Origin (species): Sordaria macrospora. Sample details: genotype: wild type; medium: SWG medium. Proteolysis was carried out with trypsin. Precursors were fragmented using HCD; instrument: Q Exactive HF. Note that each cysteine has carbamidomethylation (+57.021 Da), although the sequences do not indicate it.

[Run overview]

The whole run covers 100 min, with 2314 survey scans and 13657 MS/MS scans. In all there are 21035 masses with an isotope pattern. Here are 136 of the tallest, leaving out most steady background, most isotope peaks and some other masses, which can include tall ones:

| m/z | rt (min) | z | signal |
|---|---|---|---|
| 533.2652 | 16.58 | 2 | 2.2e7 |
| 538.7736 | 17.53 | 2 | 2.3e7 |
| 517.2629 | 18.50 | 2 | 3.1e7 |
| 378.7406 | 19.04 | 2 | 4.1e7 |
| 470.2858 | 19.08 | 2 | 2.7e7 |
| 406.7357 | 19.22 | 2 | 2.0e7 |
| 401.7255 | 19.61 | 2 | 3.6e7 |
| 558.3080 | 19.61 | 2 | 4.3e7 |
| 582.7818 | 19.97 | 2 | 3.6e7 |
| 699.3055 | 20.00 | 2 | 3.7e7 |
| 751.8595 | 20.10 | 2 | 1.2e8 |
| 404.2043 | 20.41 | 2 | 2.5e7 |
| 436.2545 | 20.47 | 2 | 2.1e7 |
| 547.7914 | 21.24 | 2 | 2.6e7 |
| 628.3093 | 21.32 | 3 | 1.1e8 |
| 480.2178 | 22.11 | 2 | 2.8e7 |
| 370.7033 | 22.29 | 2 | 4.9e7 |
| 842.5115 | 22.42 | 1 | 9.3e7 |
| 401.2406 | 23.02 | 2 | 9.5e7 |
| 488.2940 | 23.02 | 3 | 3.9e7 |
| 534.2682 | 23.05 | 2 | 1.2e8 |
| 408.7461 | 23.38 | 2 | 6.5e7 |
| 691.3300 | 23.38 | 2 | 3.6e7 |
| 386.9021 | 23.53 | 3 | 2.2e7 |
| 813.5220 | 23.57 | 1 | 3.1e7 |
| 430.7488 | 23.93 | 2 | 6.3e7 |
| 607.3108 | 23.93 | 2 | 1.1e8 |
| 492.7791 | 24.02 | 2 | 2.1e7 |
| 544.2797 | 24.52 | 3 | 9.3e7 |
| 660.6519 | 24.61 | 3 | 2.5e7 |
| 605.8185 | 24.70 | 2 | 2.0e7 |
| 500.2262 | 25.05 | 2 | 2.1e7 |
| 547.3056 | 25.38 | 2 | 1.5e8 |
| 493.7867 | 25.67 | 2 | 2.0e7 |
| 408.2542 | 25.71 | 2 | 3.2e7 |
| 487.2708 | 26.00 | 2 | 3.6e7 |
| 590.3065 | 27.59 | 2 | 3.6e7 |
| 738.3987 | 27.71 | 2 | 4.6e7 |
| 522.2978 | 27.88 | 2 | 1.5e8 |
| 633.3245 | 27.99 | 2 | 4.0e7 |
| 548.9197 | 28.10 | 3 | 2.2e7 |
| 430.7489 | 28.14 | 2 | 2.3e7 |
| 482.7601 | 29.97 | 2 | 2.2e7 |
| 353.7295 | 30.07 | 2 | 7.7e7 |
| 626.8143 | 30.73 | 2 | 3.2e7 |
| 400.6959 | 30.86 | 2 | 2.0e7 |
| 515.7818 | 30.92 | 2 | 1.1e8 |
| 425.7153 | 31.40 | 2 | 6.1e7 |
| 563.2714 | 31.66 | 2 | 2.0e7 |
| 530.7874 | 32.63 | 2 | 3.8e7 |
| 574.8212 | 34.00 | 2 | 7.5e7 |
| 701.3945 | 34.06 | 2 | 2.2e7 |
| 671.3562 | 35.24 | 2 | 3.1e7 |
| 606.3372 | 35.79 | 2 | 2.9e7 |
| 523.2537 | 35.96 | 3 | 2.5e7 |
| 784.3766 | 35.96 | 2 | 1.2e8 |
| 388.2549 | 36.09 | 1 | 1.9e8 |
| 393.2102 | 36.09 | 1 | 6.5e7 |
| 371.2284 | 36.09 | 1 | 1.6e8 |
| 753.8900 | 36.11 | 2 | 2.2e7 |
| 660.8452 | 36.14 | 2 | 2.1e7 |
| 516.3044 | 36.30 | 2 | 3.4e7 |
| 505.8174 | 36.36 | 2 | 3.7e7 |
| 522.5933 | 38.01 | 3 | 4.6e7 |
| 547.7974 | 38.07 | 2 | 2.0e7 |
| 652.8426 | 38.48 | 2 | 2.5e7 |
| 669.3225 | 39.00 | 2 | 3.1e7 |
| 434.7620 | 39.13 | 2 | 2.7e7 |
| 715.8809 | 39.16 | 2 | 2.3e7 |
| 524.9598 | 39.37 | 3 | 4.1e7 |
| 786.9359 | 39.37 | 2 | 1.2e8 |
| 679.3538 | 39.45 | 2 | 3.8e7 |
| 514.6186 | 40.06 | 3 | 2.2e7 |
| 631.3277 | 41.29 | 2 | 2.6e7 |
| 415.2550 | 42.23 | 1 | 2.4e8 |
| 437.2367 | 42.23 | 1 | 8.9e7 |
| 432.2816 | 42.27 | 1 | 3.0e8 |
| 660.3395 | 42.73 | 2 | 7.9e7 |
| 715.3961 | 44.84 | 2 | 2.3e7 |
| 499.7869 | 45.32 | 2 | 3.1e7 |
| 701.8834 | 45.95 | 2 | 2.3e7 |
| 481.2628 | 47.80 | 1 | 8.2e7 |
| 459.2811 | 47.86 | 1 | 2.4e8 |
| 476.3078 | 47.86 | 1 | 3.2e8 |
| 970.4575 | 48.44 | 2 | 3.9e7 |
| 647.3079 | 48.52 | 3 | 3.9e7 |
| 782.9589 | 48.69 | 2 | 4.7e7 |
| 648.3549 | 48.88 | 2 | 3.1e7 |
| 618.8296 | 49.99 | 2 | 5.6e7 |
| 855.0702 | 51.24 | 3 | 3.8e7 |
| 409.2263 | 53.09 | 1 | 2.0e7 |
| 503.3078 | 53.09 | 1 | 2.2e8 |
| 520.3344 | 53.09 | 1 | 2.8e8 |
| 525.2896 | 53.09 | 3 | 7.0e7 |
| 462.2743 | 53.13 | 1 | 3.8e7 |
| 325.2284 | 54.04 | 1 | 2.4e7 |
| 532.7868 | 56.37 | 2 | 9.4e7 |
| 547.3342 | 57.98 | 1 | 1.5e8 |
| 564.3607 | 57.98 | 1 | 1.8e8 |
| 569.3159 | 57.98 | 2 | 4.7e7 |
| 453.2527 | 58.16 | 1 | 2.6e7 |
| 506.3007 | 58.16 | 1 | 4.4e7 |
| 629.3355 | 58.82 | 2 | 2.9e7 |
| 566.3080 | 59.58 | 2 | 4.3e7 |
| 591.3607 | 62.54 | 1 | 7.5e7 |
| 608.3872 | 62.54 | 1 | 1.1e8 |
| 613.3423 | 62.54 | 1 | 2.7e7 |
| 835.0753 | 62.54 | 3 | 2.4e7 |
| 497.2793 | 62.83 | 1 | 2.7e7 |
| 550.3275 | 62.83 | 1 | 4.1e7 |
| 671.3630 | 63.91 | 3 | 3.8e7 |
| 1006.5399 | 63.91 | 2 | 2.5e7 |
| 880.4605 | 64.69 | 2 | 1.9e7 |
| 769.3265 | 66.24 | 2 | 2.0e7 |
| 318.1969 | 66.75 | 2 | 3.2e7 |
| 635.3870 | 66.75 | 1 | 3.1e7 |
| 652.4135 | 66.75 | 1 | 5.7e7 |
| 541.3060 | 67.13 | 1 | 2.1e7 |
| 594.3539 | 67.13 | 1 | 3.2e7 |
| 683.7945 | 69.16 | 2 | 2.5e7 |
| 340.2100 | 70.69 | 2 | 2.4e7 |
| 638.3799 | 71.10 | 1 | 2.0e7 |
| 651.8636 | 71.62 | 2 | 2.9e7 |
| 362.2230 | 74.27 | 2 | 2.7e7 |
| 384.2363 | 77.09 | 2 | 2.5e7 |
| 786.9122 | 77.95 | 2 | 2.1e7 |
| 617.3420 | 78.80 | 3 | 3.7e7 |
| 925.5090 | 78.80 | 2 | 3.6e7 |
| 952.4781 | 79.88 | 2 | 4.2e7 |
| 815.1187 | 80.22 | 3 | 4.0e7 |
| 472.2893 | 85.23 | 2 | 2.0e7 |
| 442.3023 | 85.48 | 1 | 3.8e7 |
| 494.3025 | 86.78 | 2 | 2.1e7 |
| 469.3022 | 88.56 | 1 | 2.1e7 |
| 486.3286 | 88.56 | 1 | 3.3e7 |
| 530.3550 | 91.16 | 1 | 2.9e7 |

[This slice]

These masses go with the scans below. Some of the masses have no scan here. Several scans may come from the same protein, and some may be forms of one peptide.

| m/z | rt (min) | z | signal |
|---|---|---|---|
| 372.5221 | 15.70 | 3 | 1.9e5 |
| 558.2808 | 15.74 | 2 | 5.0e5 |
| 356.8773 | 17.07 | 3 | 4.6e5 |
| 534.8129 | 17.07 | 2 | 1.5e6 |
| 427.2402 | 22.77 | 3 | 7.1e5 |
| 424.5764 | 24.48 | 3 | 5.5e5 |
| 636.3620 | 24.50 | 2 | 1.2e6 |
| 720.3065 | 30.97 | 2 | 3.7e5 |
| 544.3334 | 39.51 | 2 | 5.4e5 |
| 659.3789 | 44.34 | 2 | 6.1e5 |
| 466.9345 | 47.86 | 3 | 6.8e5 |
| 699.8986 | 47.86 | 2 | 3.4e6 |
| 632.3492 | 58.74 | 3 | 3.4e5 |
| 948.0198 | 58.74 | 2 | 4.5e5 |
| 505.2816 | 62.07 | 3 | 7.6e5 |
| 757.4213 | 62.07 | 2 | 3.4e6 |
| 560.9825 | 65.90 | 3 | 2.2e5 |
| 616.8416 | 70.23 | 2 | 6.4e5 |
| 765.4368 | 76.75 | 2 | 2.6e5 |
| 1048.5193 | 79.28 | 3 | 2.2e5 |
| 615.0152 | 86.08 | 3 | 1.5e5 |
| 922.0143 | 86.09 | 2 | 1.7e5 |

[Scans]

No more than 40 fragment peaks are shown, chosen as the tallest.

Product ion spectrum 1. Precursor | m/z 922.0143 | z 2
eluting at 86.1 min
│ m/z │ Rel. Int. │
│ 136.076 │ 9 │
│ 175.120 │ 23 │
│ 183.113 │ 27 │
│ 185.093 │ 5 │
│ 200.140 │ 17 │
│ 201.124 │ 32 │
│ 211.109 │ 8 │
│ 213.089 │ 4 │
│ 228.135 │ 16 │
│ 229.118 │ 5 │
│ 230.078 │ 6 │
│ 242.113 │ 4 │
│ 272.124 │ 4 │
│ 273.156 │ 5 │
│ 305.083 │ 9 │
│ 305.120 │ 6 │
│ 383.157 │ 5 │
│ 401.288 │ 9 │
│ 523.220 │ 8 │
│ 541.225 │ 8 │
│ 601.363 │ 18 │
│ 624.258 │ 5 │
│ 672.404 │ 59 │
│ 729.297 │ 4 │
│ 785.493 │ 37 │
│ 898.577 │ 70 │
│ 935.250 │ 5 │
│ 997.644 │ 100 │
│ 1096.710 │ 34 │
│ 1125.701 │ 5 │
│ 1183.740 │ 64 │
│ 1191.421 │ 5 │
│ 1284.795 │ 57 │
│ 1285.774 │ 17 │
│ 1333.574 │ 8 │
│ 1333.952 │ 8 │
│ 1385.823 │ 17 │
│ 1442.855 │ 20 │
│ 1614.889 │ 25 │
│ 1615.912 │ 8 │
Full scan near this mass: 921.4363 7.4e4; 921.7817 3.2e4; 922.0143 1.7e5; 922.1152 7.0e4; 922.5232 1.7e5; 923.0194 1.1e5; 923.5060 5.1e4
Identified fragments: 175.120 [y1], 401.288 [y3], 601.363 [y5], 672.404 [y6], 785.493 [y7], 898.577 [y8], 997.644 [y9], 1096.710 [y10], 1183.740 [y11], 1284.795 [y12], 1385.823 [y13], 1442.855 [y14], 1614.889 [y16], 229.118 [b2], 211.109 [b2-18], 383.157 [b4-18], 541.225 [b6-18], 729.297 [b8-18], 201.124 [a2], 230.078 [internal GDG], 272.124 [internal VGD]
Proposed peptides:
1. EVGDGTTSVVLIAAELLR | 99%
Protein: T-complex protein 1 subunit alpha (SMACR_01159, A0A8S8ZE46)

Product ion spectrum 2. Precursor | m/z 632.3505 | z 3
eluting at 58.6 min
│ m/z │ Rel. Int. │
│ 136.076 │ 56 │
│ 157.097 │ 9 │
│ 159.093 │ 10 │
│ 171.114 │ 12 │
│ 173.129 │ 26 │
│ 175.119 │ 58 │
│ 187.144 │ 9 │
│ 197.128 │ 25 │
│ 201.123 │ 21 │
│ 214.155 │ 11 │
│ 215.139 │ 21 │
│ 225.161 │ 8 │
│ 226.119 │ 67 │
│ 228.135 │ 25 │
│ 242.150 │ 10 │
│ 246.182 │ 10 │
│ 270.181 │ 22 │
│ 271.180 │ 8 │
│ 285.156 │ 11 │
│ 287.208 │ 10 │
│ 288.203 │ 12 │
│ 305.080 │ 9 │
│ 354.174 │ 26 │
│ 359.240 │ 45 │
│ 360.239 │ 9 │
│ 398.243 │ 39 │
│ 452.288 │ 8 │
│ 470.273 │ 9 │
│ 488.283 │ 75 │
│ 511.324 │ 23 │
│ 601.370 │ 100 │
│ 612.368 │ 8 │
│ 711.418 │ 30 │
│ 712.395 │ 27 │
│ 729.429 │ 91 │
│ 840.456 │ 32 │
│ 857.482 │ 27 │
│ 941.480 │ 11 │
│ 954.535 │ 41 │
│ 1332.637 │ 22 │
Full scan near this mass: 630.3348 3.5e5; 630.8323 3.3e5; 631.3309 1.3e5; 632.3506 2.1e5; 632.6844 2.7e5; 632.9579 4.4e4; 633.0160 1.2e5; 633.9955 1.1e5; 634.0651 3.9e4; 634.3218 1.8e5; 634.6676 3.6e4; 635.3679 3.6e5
Identified fragments: 175.119 [y1], 288.203 [y2], 359.240 [y3], 488.283 [y4], 601.370 [y5], 729.429 [y6], 857.482 [y7], 954.535 [y8], 171.114 [b2], 270.181 [b3], 398.243 [b4], 511.324 [b5], 612.368 [b6], 941.480 [b9], 271.180 [y2-17], 470.273 [y4-18], 711.418 [y6-18], 712.395 [y6-17], 840.456 [y7-17], 157.097 [internal GV], 173.129 [internal TV-28], 187.144 [internal IT-28], 197.128 [internal IT-18], 201.123 [internal TV], 214.155 [internal QI-28], 215.139 [internal IT], 226.119 [internal PQ], 228.135 [internal VQ], 242.150 [internal QI], 285.156 [internal GVQ], 354.174 [internal PQQ]
Proposed peptides:
1. LGVQITVDDPQQLEAIR | 99%
Protein: T-complex protein 1 subunit alpha (SMACR_01159, A0A8S8ZE46)

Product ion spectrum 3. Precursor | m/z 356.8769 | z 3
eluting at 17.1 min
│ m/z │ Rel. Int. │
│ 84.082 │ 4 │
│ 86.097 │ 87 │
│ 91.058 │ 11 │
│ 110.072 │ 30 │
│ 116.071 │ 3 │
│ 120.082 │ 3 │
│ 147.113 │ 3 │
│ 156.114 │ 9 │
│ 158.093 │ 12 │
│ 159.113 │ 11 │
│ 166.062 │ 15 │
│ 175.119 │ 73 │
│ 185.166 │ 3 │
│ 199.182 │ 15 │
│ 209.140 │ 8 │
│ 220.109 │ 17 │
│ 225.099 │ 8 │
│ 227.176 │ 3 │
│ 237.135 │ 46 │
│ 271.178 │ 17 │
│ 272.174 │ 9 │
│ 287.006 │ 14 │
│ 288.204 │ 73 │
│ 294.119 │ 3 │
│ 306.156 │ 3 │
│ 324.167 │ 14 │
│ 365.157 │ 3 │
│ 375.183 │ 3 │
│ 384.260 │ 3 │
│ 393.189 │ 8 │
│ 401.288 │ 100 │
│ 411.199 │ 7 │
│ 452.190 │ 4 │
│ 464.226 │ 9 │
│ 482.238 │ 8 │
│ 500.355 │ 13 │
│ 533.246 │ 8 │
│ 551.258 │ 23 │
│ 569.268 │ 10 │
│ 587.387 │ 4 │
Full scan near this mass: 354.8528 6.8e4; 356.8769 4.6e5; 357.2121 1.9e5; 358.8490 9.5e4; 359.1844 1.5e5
Identified fragments: 175.119 [y1], 288.204 [y2], 401.288 [y3], 500.355 [y4], 587.387 [y5], 237.135 [b2], 324.167 [b3], 411.199 [b4], 482.238 [b5], 569.268 [b6], 158.093 [y1-17], 271.178 [y2-17], 384.260 [y3-17], 306.156 [b3-18], 393.189 [b4-18], 464.226 [b5-18], 551.258 [b6-18], 209.140 [a2], 199.182 [internal IL-28], 225.099 [internal HS], 227.176 [internal IL], 86.097 [Imm-L/I], 110.072 [Imm-H]
Proposed peptides:
1. VHSSASVILR | 99%
Protein: T-complex protein 1 subunit alpha (SMACR_01159, A0A8S8ZE46)

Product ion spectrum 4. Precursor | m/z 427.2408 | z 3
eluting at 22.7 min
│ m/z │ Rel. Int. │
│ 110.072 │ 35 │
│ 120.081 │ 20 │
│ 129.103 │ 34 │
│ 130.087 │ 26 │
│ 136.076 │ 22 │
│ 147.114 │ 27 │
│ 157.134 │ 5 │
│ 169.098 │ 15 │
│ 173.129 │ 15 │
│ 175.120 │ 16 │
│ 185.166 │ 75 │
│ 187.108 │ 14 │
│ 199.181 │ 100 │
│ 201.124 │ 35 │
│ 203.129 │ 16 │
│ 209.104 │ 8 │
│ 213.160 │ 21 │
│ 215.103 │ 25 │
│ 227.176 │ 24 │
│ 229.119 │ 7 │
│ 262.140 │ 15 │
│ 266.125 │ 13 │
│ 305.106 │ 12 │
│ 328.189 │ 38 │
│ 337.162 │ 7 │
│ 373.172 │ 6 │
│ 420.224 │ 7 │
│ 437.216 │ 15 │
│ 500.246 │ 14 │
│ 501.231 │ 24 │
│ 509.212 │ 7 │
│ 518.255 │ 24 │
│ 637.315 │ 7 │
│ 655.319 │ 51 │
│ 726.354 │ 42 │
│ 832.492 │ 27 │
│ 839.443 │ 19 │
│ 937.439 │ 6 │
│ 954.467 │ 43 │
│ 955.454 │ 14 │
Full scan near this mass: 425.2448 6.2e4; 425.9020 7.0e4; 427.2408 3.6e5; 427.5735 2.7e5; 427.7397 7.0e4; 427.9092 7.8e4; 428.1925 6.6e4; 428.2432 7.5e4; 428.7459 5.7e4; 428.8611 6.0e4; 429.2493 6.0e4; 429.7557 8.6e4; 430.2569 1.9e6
Identified fragments: 147.114 [y1], 262.140 [y2], 518.255 [y4], 655.319 [y5], 726.354 [y6], 839.443 [y7], 420.224 [y7^2], 954.467 [y8], 227.176 [b2], 129.103 [y1-18], 130.087 [y1-17], 373.172 [y3-17], 500.246 [y4-18], 501.231 [y4-17], 637.315 [y5-18], 937.439 [y8-17], 199.181 [a2], 185.166 [internal LV-28], 187.108 [internal VD-28], 201.124 [internal DL-28], 209.104 [internal AH], 213.160 [internal LV], 215.103 [internal VD], 229.119 [internal DL], 266.125 [internal HQ], 328.189 [internal LVD], 337.162 [internal AHQ], 437.216 [internal DLAH], 509.212 [internal HQQD], 110.072 [Imm-H]
Proposed peptides:
1. ILVDLAHQQDK | 99%
Protein: T-complex protein 1 subunit alpha (SMACR_01159, A0A8S8ZE46)

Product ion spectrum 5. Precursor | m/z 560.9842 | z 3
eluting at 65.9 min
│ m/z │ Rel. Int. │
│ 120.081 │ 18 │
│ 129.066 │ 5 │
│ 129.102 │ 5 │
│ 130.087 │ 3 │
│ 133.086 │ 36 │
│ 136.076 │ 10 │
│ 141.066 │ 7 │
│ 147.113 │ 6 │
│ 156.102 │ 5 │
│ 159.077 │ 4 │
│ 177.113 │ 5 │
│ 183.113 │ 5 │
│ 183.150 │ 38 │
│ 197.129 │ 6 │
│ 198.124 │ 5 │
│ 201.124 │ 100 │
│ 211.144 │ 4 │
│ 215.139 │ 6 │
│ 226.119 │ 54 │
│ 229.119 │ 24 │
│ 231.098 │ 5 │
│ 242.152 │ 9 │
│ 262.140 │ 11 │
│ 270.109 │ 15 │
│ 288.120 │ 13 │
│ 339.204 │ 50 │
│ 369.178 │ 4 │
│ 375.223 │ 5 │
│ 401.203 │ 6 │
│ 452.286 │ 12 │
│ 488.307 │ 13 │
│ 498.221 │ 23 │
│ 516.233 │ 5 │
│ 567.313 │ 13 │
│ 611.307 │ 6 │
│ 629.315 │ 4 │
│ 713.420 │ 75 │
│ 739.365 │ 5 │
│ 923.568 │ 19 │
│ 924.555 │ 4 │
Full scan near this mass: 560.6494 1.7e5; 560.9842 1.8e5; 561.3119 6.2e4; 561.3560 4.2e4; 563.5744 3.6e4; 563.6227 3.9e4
Identified fragments: -
Proposed peptides: no confident match

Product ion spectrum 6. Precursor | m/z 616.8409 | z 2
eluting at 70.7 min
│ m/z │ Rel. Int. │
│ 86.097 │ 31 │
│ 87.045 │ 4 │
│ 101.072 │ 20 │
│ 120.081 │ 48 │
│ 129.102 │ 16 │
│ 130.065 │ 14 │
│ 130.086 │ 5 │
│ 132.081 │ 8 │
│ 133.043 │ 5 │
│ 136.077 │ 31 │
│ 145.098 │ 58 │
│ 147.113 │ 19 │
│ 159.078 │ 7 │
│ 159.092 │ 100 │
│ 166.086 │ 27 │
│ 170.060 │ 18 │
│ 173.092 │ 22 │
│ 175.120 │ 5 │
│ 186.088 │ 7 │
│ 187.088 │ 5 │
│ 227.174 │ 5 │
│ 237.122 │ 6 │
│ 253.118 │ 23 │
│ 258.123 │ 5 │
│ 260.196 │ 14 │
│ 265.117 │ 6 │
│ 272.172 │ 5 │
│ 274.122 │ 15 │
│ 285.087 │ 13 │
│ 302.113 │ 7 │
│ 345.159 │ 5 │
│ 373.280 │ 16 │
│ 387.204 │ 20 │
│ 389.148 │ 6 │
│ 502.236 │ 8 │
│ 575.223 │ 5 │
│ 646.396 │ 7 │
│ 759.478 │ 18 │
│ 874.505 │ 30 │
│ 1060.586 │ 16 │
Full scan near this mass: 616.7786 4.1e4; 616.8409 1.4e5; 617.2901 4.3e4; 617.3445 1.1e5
Identified fragments: 147.113 [y1], 260.196 [y2], 373.280 [y3], 646.396 [y5], 759.478 [y6], 874.505 [y7], 1060.586 [y8], 173.092 [b2], 129.102 [y1-18], 130.086 [y1-17], 145.098 [a2], 227.174 [internal IL], 258.123 [internal AW], 274.122 [internal LC], 302.113 [internal WD], 387.204 [internal LCI], 389.148 [internal DLC], 502.236 [internal DLCI], 86.097 [Imm-L/I], 133.043 [Imm-C(cam)], 159.092 [Imm-W]
Proposed peptides:
1. TAWDLCILLK | 99%
Protein: Ornithine aminotransferase (SMACR_02234, A0A8S8ZBE3)

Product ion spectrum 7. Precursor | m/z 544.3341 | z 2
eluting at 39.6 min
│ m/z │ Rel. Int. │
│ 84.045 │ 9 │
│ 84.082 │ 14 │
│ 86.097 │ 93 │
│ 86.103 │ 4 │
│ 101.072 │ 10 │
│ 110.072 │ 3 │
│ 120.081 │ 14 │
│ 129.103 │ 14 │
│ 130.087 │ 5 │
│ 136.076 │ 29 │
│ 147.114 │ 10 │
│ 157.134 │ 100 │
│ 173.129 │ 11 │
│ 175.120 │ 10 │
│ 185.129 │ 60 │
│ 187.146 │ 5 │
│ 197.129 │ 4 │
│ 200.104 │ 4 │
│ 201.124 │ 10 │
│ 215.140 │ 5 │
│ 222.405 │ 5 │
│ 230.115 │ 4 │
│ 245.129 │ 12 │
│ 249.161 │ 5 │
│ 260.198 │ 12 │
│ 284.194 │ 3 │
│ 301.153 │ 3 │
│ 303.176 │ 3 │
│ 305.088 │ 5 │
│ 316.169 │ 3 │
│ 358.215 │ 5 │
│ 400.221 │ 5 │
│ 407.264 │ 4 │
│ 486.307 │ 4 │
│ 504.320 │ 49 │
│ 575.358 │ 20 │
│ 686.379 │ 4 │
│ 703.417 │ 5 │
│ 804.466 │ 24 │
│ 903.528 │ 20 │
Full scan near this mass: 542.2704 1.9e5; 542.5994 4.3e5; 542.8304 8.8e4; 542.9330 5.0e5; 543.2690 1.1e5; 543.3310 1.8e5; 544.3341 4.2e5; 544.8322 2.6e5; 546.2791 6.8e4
Identified fragments: 147.114 [y1], 260.198 [y2], 407.264 [y3], 504.320 [y4], 575.358 [y5], 703.417 [y6], 804.466 [y7], 903.528 [y8], 185.129 [b2], 284.194 [b3], 129.103 [y1-18], 130.087 [y1-17], 486.307 [y4-18], 157.134 [a2], 173.129 [internal VT-28], 200.104 [internal QA], 201.124 [internal VT], 230.115 [internal TQ], 245.129 [internal PF], 301.153 [internal TQA], 316.169 [internal APF], 358.215 [internal PFL], 400.221 [internal VTQA], 84.045 [Imm-Q-17], 84.082 [Imm-K-17], 86.097 [Imm-L/I], 101.072 [Imm-Q], 120.081 [Imm-F]
Proposed peptides:
1. AIVTQAPFLK | 99%
Protein: Phenylacetyl-CoA ligase (SMACR_04571, A0A8S9A748)

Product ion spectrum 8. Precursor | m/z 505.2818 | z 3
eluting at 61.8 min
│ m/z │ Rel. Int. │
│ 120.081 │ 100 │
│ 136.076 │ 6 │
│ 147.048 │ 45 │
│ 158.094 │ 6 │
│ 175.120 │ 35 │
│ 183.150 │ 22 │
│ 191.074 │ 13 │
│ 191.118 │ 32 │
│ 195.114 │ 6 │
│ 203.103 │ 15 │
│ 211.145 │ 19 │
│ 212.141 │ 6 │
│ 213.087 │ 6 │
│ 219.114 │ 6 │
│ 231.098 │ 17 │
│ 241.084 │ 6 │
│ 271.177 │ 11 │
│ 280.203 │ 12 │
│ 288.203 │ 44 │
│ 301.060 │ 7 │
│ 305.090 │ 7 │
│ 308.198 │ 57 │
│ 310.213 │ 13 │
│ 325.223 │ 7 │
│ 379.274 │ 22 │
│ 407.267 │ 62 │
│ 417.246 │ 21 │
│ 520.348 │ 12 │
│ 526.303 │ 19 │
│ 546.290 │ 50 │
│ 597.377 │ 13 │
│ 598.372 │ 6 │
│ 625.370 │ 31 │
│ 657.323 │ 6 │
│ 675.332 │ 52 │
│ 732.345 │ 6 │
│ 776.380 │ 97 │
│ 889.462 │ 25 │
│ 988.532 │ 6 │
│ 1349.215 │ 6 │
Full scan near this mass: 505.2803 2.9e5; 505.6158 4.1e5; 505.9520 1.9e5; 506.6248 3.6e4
Identified fragments: 175.120 [y1], 288.203 [y2], 417.246 [y3], 546.290 [y4], 675.332 [y5], 776.380 [y6], 889.462 [y7], 988.532 [y8], 219.114 [b2], 526.303 [b5], 625.370 [b6], 158.094 [y1-17], 271.177 [y2-17], 657.323 [y5-18], 191.118 [a2], 597.377 [a6], 183.150 [internal PL-28], 195.114 [internal PP], 203.103 [internal TE-28], 211.145 [internal PL], 213.087 [internal TE-18], 231.098 [internal TE], 308.198 [internal PPL], 310.213 [internal PLV], 407.267 [internal PPLV], 520.348 [internal PPLVI], 120.081 [Imm-F]
Proposed peptides:
1. FAPPLVITEEELR | 99%
Protein: Ornithine aminotransferase (SMACR_02234, A0A8S8ZBE3)

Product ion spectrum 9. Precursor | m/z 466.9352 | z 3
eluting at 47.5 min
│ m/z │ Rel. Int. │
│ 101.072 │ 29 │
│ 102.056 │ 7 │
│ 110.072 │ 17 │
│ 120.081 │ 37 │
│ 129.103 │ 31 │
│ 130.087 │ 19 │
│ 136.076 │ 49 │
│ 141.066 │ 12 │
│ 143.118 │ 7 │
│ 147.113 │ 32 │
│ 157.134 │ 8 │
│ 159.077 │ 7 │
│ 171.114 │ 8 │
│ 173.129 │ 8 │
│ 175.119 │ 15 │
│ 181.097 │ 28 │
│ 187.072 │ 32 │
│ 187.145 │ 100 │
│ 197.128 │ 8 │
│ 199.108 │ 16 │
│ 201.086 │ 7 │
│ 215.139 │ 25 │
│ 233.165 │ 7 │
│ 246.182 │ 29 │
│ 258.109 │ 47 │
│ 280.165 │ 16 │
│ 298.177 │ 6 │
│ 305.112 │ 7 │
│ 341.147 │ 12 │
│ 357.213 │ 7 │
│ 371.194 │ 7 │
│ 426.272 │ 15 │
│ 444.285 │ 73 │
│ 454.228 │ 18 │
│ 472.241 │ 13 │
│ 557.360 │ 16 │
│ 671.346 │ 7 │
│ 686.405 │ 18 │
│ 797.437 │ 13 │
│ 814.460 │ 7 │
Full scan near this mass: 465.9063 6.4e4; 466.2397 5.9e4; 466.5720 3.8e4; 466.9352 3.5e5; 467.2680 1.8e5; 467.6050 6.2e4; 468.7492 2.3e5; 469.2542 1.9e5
Identified fragments: 147.113 [y1], 246.182 [y2], 444.285 [y4], 557.360 [y5], 686.405 [y6], 814.460 [y7], 215.139 [b2], 472.241 [b5], 129.103 [y1-18], 130.087 [y1-17], 426.272 [y4-18], 797.437 [y7-17], 197.128 [b2-18], 454.228 [b5-18], 187.145 [a2], 143.118 [internal IG-28], 159.077 [internal GE-28], 171.114 [internal IG], 181.097 [internal PT-18], 187.072 [internal GE], 199.108 [internal PT], 201.086 [internal EA], 258.109 [internal QE], 280.165 [internal PTV-18], 298.177 [internal PTV], 371.194 [internal LQE], 101.072 [Imm-Q], 102.056 [Imm-E]
Proposed peptides:
1. TIGEALQELPTVK | 99%
Protein: Ornithine aminotransferase (SMACR_02234, A0A8S8ZBE3)

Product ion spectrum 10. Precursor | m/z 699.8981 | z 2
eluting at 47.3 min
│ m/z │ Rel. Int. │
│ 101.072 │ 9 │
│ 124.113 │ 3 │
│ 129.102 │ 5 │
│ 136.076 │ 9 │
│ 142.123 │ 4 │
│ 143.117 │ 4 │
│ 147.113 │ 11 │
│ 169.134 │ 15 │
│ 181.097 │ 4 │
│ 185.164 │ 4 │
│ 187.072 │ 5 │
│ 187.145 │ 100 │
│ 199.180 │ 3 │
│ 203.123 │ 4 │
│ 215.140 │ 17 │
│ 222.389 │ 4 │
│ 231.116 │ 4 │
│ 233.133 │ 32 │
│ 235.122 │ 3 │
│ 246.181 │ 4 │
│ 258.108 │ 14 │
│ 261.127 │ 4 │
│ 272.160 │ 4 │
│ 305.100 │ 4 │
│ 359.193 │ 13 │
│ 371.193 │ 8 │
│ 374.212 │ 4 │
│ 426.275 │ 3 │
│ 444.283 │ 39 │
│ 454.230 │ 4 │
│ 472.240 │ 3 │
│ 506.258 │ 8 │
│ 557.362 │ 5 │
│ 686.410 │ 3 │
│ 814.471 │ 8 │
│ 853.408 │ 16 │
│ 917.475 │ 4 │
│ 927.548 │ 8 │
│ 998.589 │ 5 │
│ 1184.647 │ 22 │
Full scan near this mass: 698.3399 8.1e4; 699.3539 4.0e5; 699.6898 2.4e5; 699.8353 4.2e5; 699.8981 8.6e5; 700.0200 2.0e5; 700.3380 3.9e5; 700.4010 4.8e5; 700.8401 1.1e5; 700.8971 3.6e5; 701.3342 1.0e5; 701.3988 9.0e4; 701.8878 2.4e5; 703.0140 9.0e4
Same neutral mass as scan 9, in a different charge state and at about the same time. Shared peaks include scan 9's b2, b5, y1, y2, y4, y5, y6 and y7.
Identified fragments: 147.113 [y1], 246.181 [y2], 444.283 [y4], 557.362 [y5], 686.410 [y6], 814.471 [y7], 927.548 [y8], 998.589 [y9], 1184.647 [y11], 215.140 [b2], 272.160 [b3], 472.240 [b5], 129.102 [y1-18], 426.275 [y4-18], 454.230 [b5-18], 187.145 [a2], 187.072 [internal GE], 258.108 [internal QE], 371.193 [internal LQE], 101.072 [Imm-Q]
Proposed peptides:
1. TIGEALQELPTVK | 99%
Protein: Ornithine aminotransferase (SMACR_02234, A0A8S8ZBE3)

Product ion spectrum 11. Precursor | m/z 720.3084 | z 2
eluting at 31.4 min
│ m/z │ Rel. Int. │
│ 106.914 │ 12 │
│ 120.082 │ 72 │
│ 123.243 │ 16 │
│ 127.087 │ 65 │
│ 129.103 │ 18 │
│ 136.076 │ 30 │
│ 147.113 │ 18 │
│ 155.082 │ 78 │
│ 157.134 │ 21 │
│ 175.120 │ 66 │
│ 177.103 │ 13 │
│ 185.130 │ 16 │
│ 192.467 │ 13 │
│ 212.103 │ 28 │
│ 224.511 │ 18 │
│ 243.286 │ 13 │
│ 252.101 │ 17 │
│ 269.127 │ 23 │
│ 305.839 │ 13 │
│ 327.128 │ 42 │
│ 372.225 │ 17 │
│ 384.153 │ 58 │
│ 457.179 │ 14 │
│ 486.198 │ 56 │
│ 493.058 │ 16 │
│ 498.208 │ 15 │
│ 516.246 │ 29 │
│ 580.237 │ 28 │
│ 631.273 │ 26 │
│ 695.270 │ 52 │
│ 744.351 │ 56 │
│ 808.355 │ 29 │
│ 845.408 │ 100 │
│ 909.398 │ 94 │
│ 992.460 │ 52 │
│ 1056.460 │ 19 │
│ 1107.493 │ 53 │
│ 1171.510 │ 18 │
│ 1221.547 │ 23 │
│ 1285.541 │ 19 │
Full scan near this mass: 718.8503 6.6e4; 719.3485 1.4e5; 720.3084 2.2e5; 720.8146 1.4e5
Identified fragments: 175.120 [y1], 580.237 [y4], 695.270 [y5], 808.355 [y6], 909.398 [y7], 1056.460 [y8], 1171.510 [y9], 1285.541 [y10], 155.082 [b2], 269.127 [b3], 384.153 [b4], 516.246 [y4-64], 631.273 [y5-64], 744.351 [y6-64], 845.408 [y7-64], 1107.493 [y9-64], 1221.547 [y10-64], 252.101 [b3-17], 127.087 [a2], 212.103 [internal PN], 120.082 [Imm-F]
Proposed peptides:
1. GPNDFTLDEM[Oxidation]ER | 99%
Protein: T-complex protein 1 subunit alpha (SMACR_01159, A0A8S8ZE46)

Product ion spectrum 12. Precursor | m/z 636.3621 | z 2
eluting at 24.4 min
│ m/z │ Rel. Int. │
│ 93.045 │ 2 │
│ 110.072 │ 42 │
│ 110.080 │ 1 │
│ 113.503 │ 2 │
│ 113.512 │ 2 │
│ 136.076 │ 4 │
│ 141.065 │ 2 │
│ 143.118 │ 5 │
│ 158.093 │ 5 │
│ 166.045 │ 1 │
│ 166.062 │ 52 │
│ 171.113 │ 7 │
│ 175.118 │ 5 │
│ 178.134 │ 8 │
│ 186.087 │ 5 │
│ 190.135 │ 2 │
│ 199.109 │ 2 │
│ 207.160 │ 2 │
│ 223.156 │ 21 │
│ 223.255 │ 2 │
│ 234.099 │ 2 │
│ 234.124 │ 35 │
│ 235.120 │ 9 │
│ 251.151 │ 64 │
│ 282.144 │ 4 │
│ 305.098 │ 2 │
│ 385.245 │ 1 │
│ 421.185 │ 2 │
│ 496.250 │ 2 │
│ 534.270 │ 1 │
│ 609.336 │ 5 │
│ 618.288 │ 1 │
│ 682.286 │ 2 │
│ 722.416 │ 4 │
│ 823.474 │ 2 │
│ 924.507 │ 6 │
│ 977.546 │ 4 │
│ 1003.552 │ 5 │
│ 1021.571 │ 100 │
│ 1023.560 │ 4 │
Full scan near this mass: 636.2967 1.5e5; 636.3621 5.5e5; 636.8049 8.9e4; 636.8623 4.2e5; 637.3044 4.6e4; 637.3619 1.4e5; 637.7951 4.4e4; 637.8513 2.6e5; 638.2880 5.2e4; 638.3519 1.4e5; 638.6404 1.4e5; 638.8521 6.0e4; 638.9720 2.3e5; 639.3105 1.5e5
Identified fragments: 175.118 [y1], 496.250 [y4], 609.336 [y5], 722.416 [y6], 823.474 [y7], 924.507 [y8], 1021.571 [y9], 251.151 [b2], 158.093 [y1-17], 1003.552 [y9-18], 223.156 [a2], 171.113 [internal PT-28], 199.109 [internal PT], 235.120 [internal HP], 385.245 [internal IITG], 110.072 [Imm-H], 136.076 [Imm-Y]
Proposed peptides:
1. IHPTTIITGYR | 99%
Protein: T-complex protein 1 subunit alpha (SMACR_01159, A0A8S8ZE46)

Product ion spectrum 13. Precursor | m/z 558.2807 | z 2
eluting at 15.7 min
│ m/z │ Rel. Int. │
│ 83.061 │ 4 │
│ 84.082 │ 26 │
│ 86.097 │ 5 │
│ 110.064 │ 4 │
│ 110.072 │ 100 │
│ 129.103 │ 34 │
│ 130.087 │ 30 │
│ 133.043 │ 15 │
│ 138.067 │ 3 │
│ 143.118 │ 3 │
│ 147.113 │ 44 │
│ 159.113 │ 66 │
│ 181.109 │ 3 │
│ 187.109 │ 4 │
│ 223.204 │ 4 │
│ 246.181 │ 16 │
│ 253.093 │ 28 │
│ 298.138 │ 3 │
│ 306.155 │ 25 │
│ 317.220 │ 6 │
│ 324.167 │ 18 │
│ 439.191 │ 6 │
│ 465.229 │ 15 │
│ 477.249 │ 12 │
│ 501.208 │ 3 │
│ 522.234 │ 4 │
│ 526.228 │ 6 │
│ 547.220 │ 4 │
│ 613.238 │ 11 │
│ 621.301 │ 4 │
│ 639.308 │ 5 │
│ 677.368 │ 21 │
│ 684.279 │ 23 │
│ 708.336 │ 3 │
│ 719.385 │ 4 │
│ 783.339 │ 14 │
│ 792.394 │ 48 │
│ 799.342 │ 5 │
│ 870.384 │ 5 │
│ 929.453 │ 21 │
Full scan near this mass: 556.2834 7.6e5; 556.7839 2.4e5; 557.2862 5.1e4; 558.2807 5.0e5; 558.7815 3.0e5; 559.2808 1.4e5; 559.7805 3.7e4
Identified fragments: 147.113 [y1], 246.181 [y2], 317.220 [y3], 477.249 [y4], 677.368 [y6], 792.394 [y7], 929.453 [y8], 465.229 [y8^2], 187.109 [b2], 324.167 [b3], 439.191 [b4], 526.228 [b5], 639.308 [b6], 799.342 [b7], 870.384 [b8], 129.103 [y1-18], 130.087 [y1-17], 306.155 [b3-18], 621.301 [b6-18], 159.113 [a2], 253.093 [internal HD], 84.082 [Imm-K-17], 86.097 [Imm-L/I], 110.072 [Imm-H], 133.043 [Imm-C(cam)]
Proposed peptides:
1. SVHDSLCAVK | 99%
Protein: T-complex protein 1 subunit alpha (SMACR_01159, A0A8S8ZE46)

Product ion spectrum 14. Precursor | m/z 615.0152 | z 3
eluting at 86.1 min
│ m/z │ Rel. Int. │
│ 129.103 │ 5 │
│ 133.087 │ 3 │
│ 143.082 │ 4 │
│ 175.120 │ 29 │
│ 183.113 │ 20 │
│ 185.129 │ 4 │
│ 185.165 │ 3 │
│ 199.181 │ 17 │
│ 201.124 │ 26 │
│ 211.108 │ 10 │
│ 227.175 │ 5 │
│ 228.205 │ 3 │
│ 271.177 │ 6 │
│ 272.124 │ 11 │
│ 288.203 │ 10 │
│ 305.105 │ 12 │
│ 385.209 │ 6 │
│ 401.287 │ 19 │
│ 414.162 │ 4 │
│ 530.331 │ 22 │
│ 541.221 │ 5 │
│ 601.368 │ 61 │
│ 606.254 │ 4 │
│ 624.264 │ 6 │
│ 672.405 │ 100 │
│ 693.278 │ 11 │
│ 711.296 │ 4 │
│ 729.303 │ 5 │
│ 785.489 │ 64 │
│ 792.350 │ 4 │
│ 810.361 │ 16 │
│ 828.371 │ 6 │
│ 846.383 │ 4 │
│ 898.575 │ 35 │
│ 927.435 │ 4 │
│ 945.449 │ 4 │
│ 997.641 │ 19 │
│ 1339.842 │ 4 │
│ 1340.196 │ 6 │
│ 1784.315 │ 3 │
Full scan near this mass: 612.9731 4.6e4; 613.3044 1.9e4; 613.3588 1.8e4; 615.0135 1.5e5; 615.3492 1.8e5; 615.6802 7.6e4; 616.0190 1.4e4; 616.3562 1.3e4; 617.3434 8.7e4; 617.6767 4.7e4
Same neutral mass as scan 1, in a different charge state and at about the same time. Recurring here: that scan's y1, y3, y5, y6, y7, y8 and y9.
Identified fragments: 175.120 [y1], 288.203 [y2], 401.287 [y3], 530.331 [y4], 601.368 [y5], 672.405 [y6], 785.489 [y7], 898.575 [y8], 997.641 [y9], 846.383 [b9], 945.449 [b10], 271.177 [y2-17], 211.108 [b2-18], 541.221 [b6-18], 729.303 [b8-18], 828.371 [b9-18], 927.435 [b10-18], 201.124 [a2], 143.082 [internal AA], 185.129 [internal IA], 199.181 [internal LI-28], 227.175 [internal LI], 272.124 [internal VGD], 385.209 [internal IAAE]
Proposed peptides:
1. EVGDGTTSVVLIAAELLR | 99%
Protein: T-complex protein 1 subunit alpha (SMACR_01159, A0A8S8ZE46)

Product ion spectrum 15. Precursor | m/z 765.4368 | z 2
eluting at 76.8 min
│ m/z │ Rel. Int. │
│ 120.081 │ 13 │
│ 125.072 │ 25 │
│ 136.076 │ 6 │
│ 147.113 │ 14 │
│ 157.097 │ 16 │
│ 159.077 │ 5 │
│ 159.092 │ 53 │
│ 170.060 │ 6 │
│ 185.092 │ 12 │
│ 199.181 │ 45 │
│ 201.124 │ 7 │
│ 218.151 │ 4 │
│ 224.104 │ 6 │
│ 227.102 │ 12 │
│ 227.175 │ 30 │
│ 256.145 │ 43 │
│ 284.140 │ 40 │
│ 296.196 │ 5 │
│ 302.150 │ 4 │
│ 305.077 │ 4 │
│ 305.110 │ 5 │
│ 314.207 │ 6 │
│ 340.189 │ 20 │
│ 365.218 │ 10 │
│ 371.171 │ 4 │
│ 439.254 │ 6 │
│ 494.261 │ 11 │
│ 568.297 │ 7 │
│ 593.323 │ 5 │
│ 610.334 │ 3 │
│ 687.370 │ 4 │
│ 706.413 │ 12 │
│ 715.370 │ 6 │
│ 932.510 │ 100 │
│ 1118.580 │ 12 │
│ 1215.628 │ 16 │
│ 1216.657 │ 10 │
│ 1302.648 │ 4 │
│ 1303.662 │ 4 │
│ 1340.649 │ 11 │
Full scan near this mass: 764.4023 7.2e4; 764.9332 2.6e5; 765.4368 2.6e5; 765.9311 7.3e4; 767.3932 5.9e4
Identified fragments: -
Proposed peptides: unidentified

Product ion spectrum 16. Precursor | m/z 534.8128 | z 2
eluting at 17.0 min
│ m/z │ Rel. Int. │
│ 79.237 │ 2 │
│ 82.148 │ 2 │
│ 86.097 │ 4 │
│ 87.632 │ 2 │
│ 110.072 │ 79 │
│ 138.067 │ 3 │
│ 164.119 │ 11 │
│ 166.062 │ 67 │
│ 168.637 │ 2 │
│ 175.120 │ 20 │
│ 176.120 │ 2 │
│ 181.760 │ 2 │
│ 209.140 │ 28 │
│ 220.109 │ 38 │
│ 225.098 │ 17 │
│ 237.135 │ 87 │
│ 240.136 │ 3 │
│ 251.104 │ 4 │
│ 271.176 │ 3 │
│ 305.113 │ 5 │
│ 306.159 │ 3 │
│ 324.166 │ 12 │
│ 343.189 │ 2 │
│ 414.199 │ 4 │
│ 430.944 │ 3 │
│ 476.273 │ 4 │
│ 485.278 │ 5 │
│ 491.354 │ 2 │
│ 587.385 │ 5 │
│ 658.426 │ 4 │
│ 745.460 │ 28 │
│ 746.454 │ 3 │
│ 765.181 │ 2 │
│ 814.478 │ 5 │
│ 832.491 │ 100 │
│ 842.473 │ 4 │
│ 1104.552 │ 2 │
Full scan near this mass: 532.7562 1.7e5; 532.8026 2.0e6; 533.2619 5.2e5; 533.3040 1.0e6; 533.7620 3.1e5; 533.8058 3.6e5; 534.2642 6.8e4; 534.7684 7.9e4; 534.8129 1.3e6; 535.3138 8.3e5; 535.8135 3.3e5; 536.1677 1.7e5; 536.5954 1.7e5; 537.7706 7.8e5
The same neutral mass as scan 3, in a different charge state and at about the same time. Shared peaks include scan 3's b2, b3, y1 and y5.
Identified fragments: 175.120 [y1], 587.385 [y5], 658.426 [y6], 745.460 [y7], 832.491 [y8], 485.278 [y9^2], 237.135 [b2], 324.166 [b3], 271.176 [y2-17], 814.478 [y8-18], 476.273 [y9-18^2], 306.159 [b3-18], 209.140 [a2], 225.098 [internal HS], 86.097 [Imm-L/I], 110.072 [Imm-H]
Proposed peptides:
1. VHSSASVILR | 99%
Protein: T-complex protein 1 subunit alpha (SMACR_01159, A0A8S8ZE46)

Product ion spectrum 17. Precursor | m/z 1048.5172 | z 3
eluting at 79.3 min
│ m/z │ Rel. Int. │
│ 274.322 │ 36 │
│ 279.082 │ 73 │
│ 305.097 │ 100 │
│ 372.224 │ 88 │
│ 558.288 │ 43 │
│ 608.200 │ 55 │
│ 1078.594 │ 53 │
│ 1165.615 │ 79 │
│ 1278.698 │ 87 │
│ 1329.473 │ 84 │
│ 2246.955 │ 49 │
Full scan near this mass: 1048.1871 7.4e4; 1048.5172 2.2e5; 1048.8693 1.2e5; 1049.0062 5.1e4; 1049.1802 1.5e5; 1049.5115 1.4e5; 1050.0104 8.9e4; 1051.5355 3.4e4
Identified fragments: 372.224 [y4], 1078.594 [y10], 1165.615 [y11], 1278.698 [y12], 279.082 [b2], 608.200 [b5]
Proposed peptides:
1. M[Oxidation]MVDDIGDVTVTNDGATILSLLDVEHPAGK at M+1 | 30%
2. MM[Oxidation]VDDIGDVTVTNDGATILSLLDVEHPAGK at M+1 | 25%
3. M[Oxidation]MVDDIGDVTVTN[Deamidated]DGATILSLLDVEHPAGK | 5%
Protein: T-complex protein 1 subunit alpha (SMACR_01159, A0A8S8ZE46), if the peptide is right

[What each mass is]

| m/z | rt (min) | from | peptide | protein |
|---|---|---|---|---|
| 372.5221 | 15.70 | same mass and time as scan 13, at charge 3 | SVHDSLCAVK | T-complex protein 1 subunit alpha (A0A8S8ZE46) |
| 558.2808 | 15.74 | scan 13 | SVHDSLCAVK | T-complex protein 1 subunit alpha (A0A8S8ZE46) |
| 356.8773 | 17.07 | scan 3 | VHSSASVILR | T-complex protein 1 subunit alpha (A0A8S8ZE46) |
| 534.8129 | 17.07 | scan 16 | VHSSASVILR | T-complex protein 1 subunit alpha (A0A8S8ZE46) |
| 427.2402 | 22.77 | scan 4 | ILVDLAHQQDK | T-complex protein 1 subunit alpha (A0A8S8ZE46) |
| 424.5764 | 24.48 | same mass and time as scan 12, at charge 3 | IHPTTIITGYR | T-complex protein 1 subunit alpha (A0A8S8ZE46) |
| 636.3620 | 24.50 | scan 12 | IHPTTIITGYR | T-complex protein 1 subunit alpha (A0A8S8ZE46) |
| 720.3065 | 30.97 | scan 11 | GPNDFTLDEM[Oxidation]ER | T-complex protein 1 subunit alpha (A0A8S8ZE46) |
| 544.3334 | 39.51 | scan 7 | AIVTQAPFLK | Phenylacetyl-CoA ligase (A0A8S9A748) |
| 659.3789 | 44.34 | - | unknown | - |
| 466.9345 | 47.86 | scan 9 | TIGEALQELPTVK | Ornithine aminotransferase (A0A8S8ZBE3) |
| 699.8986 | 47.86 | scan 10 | TIGEALQELPTVK | Ornithine aminotransferase (A0A8S8ZBE3) |
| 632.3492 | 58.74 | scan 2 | LGVQITVDDPQQLEAIR | T-complex protein 1 subunit alpha (A0A8S8ZE46) |
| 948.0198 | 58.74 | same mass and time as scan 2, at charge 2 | LGVQITVDDPQQLEAIR | T-complex protein 1 subunit alpha (A0A8S8ZE46) |
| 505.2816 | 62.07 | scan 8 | FAPPLVITEEELR | Ornithine aminotransferase (A0A8S8ZBE3) |
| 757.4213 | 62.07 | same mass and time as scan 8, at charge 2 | FAPPLVITEEELR | Ornithine aminotransferase (A0A8S8ZBE3) |
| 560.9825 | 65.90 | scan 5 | unknown | - |
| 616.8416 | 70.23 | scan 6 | TAWDLCILLK | Ornithine aminotransferase (A0A8S8ZBE3) |
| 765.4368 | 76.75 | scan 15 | unknown | - |
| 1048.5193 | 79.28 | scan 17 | M[Oxidation]MVDDIGDVTVTNDGATILSLLDVEHPAGK at M+1 (only a guess) | T-complex protein 1 subunit alpha (A0A8S8ZE46), if the peptide is right |
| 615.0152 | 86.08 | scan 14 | EVGDGTTSVVLIAAELLR | T-complex protein 1 subunit alpha (A0A8S8ZE46) |
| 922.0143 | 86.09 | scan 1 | EVGDGTTSVVLIAAELLR | T-complex protein 1 subunit alpha (A0A8S8ZE46) |

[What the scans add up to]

- Scans 1, 2, 3, 4, 11, 12, 13, 14 and 16: 7 peptides of T-complex protein 1 subunit alpha (SMACR_01159, A0A8S8ZE46). These scans cover residues 74-102, 112-122, 248-264 and 369-400 of its 558 residues. Scan 17 may belong here too.
- Scans 6, 8, 9 and 10: 3 peptides of Ornithine aminotransferase (SMACR_02234, A0A8S8ZBE3). These scans cover residues 393-402, 418-430 and 435-447 of its 452 residues.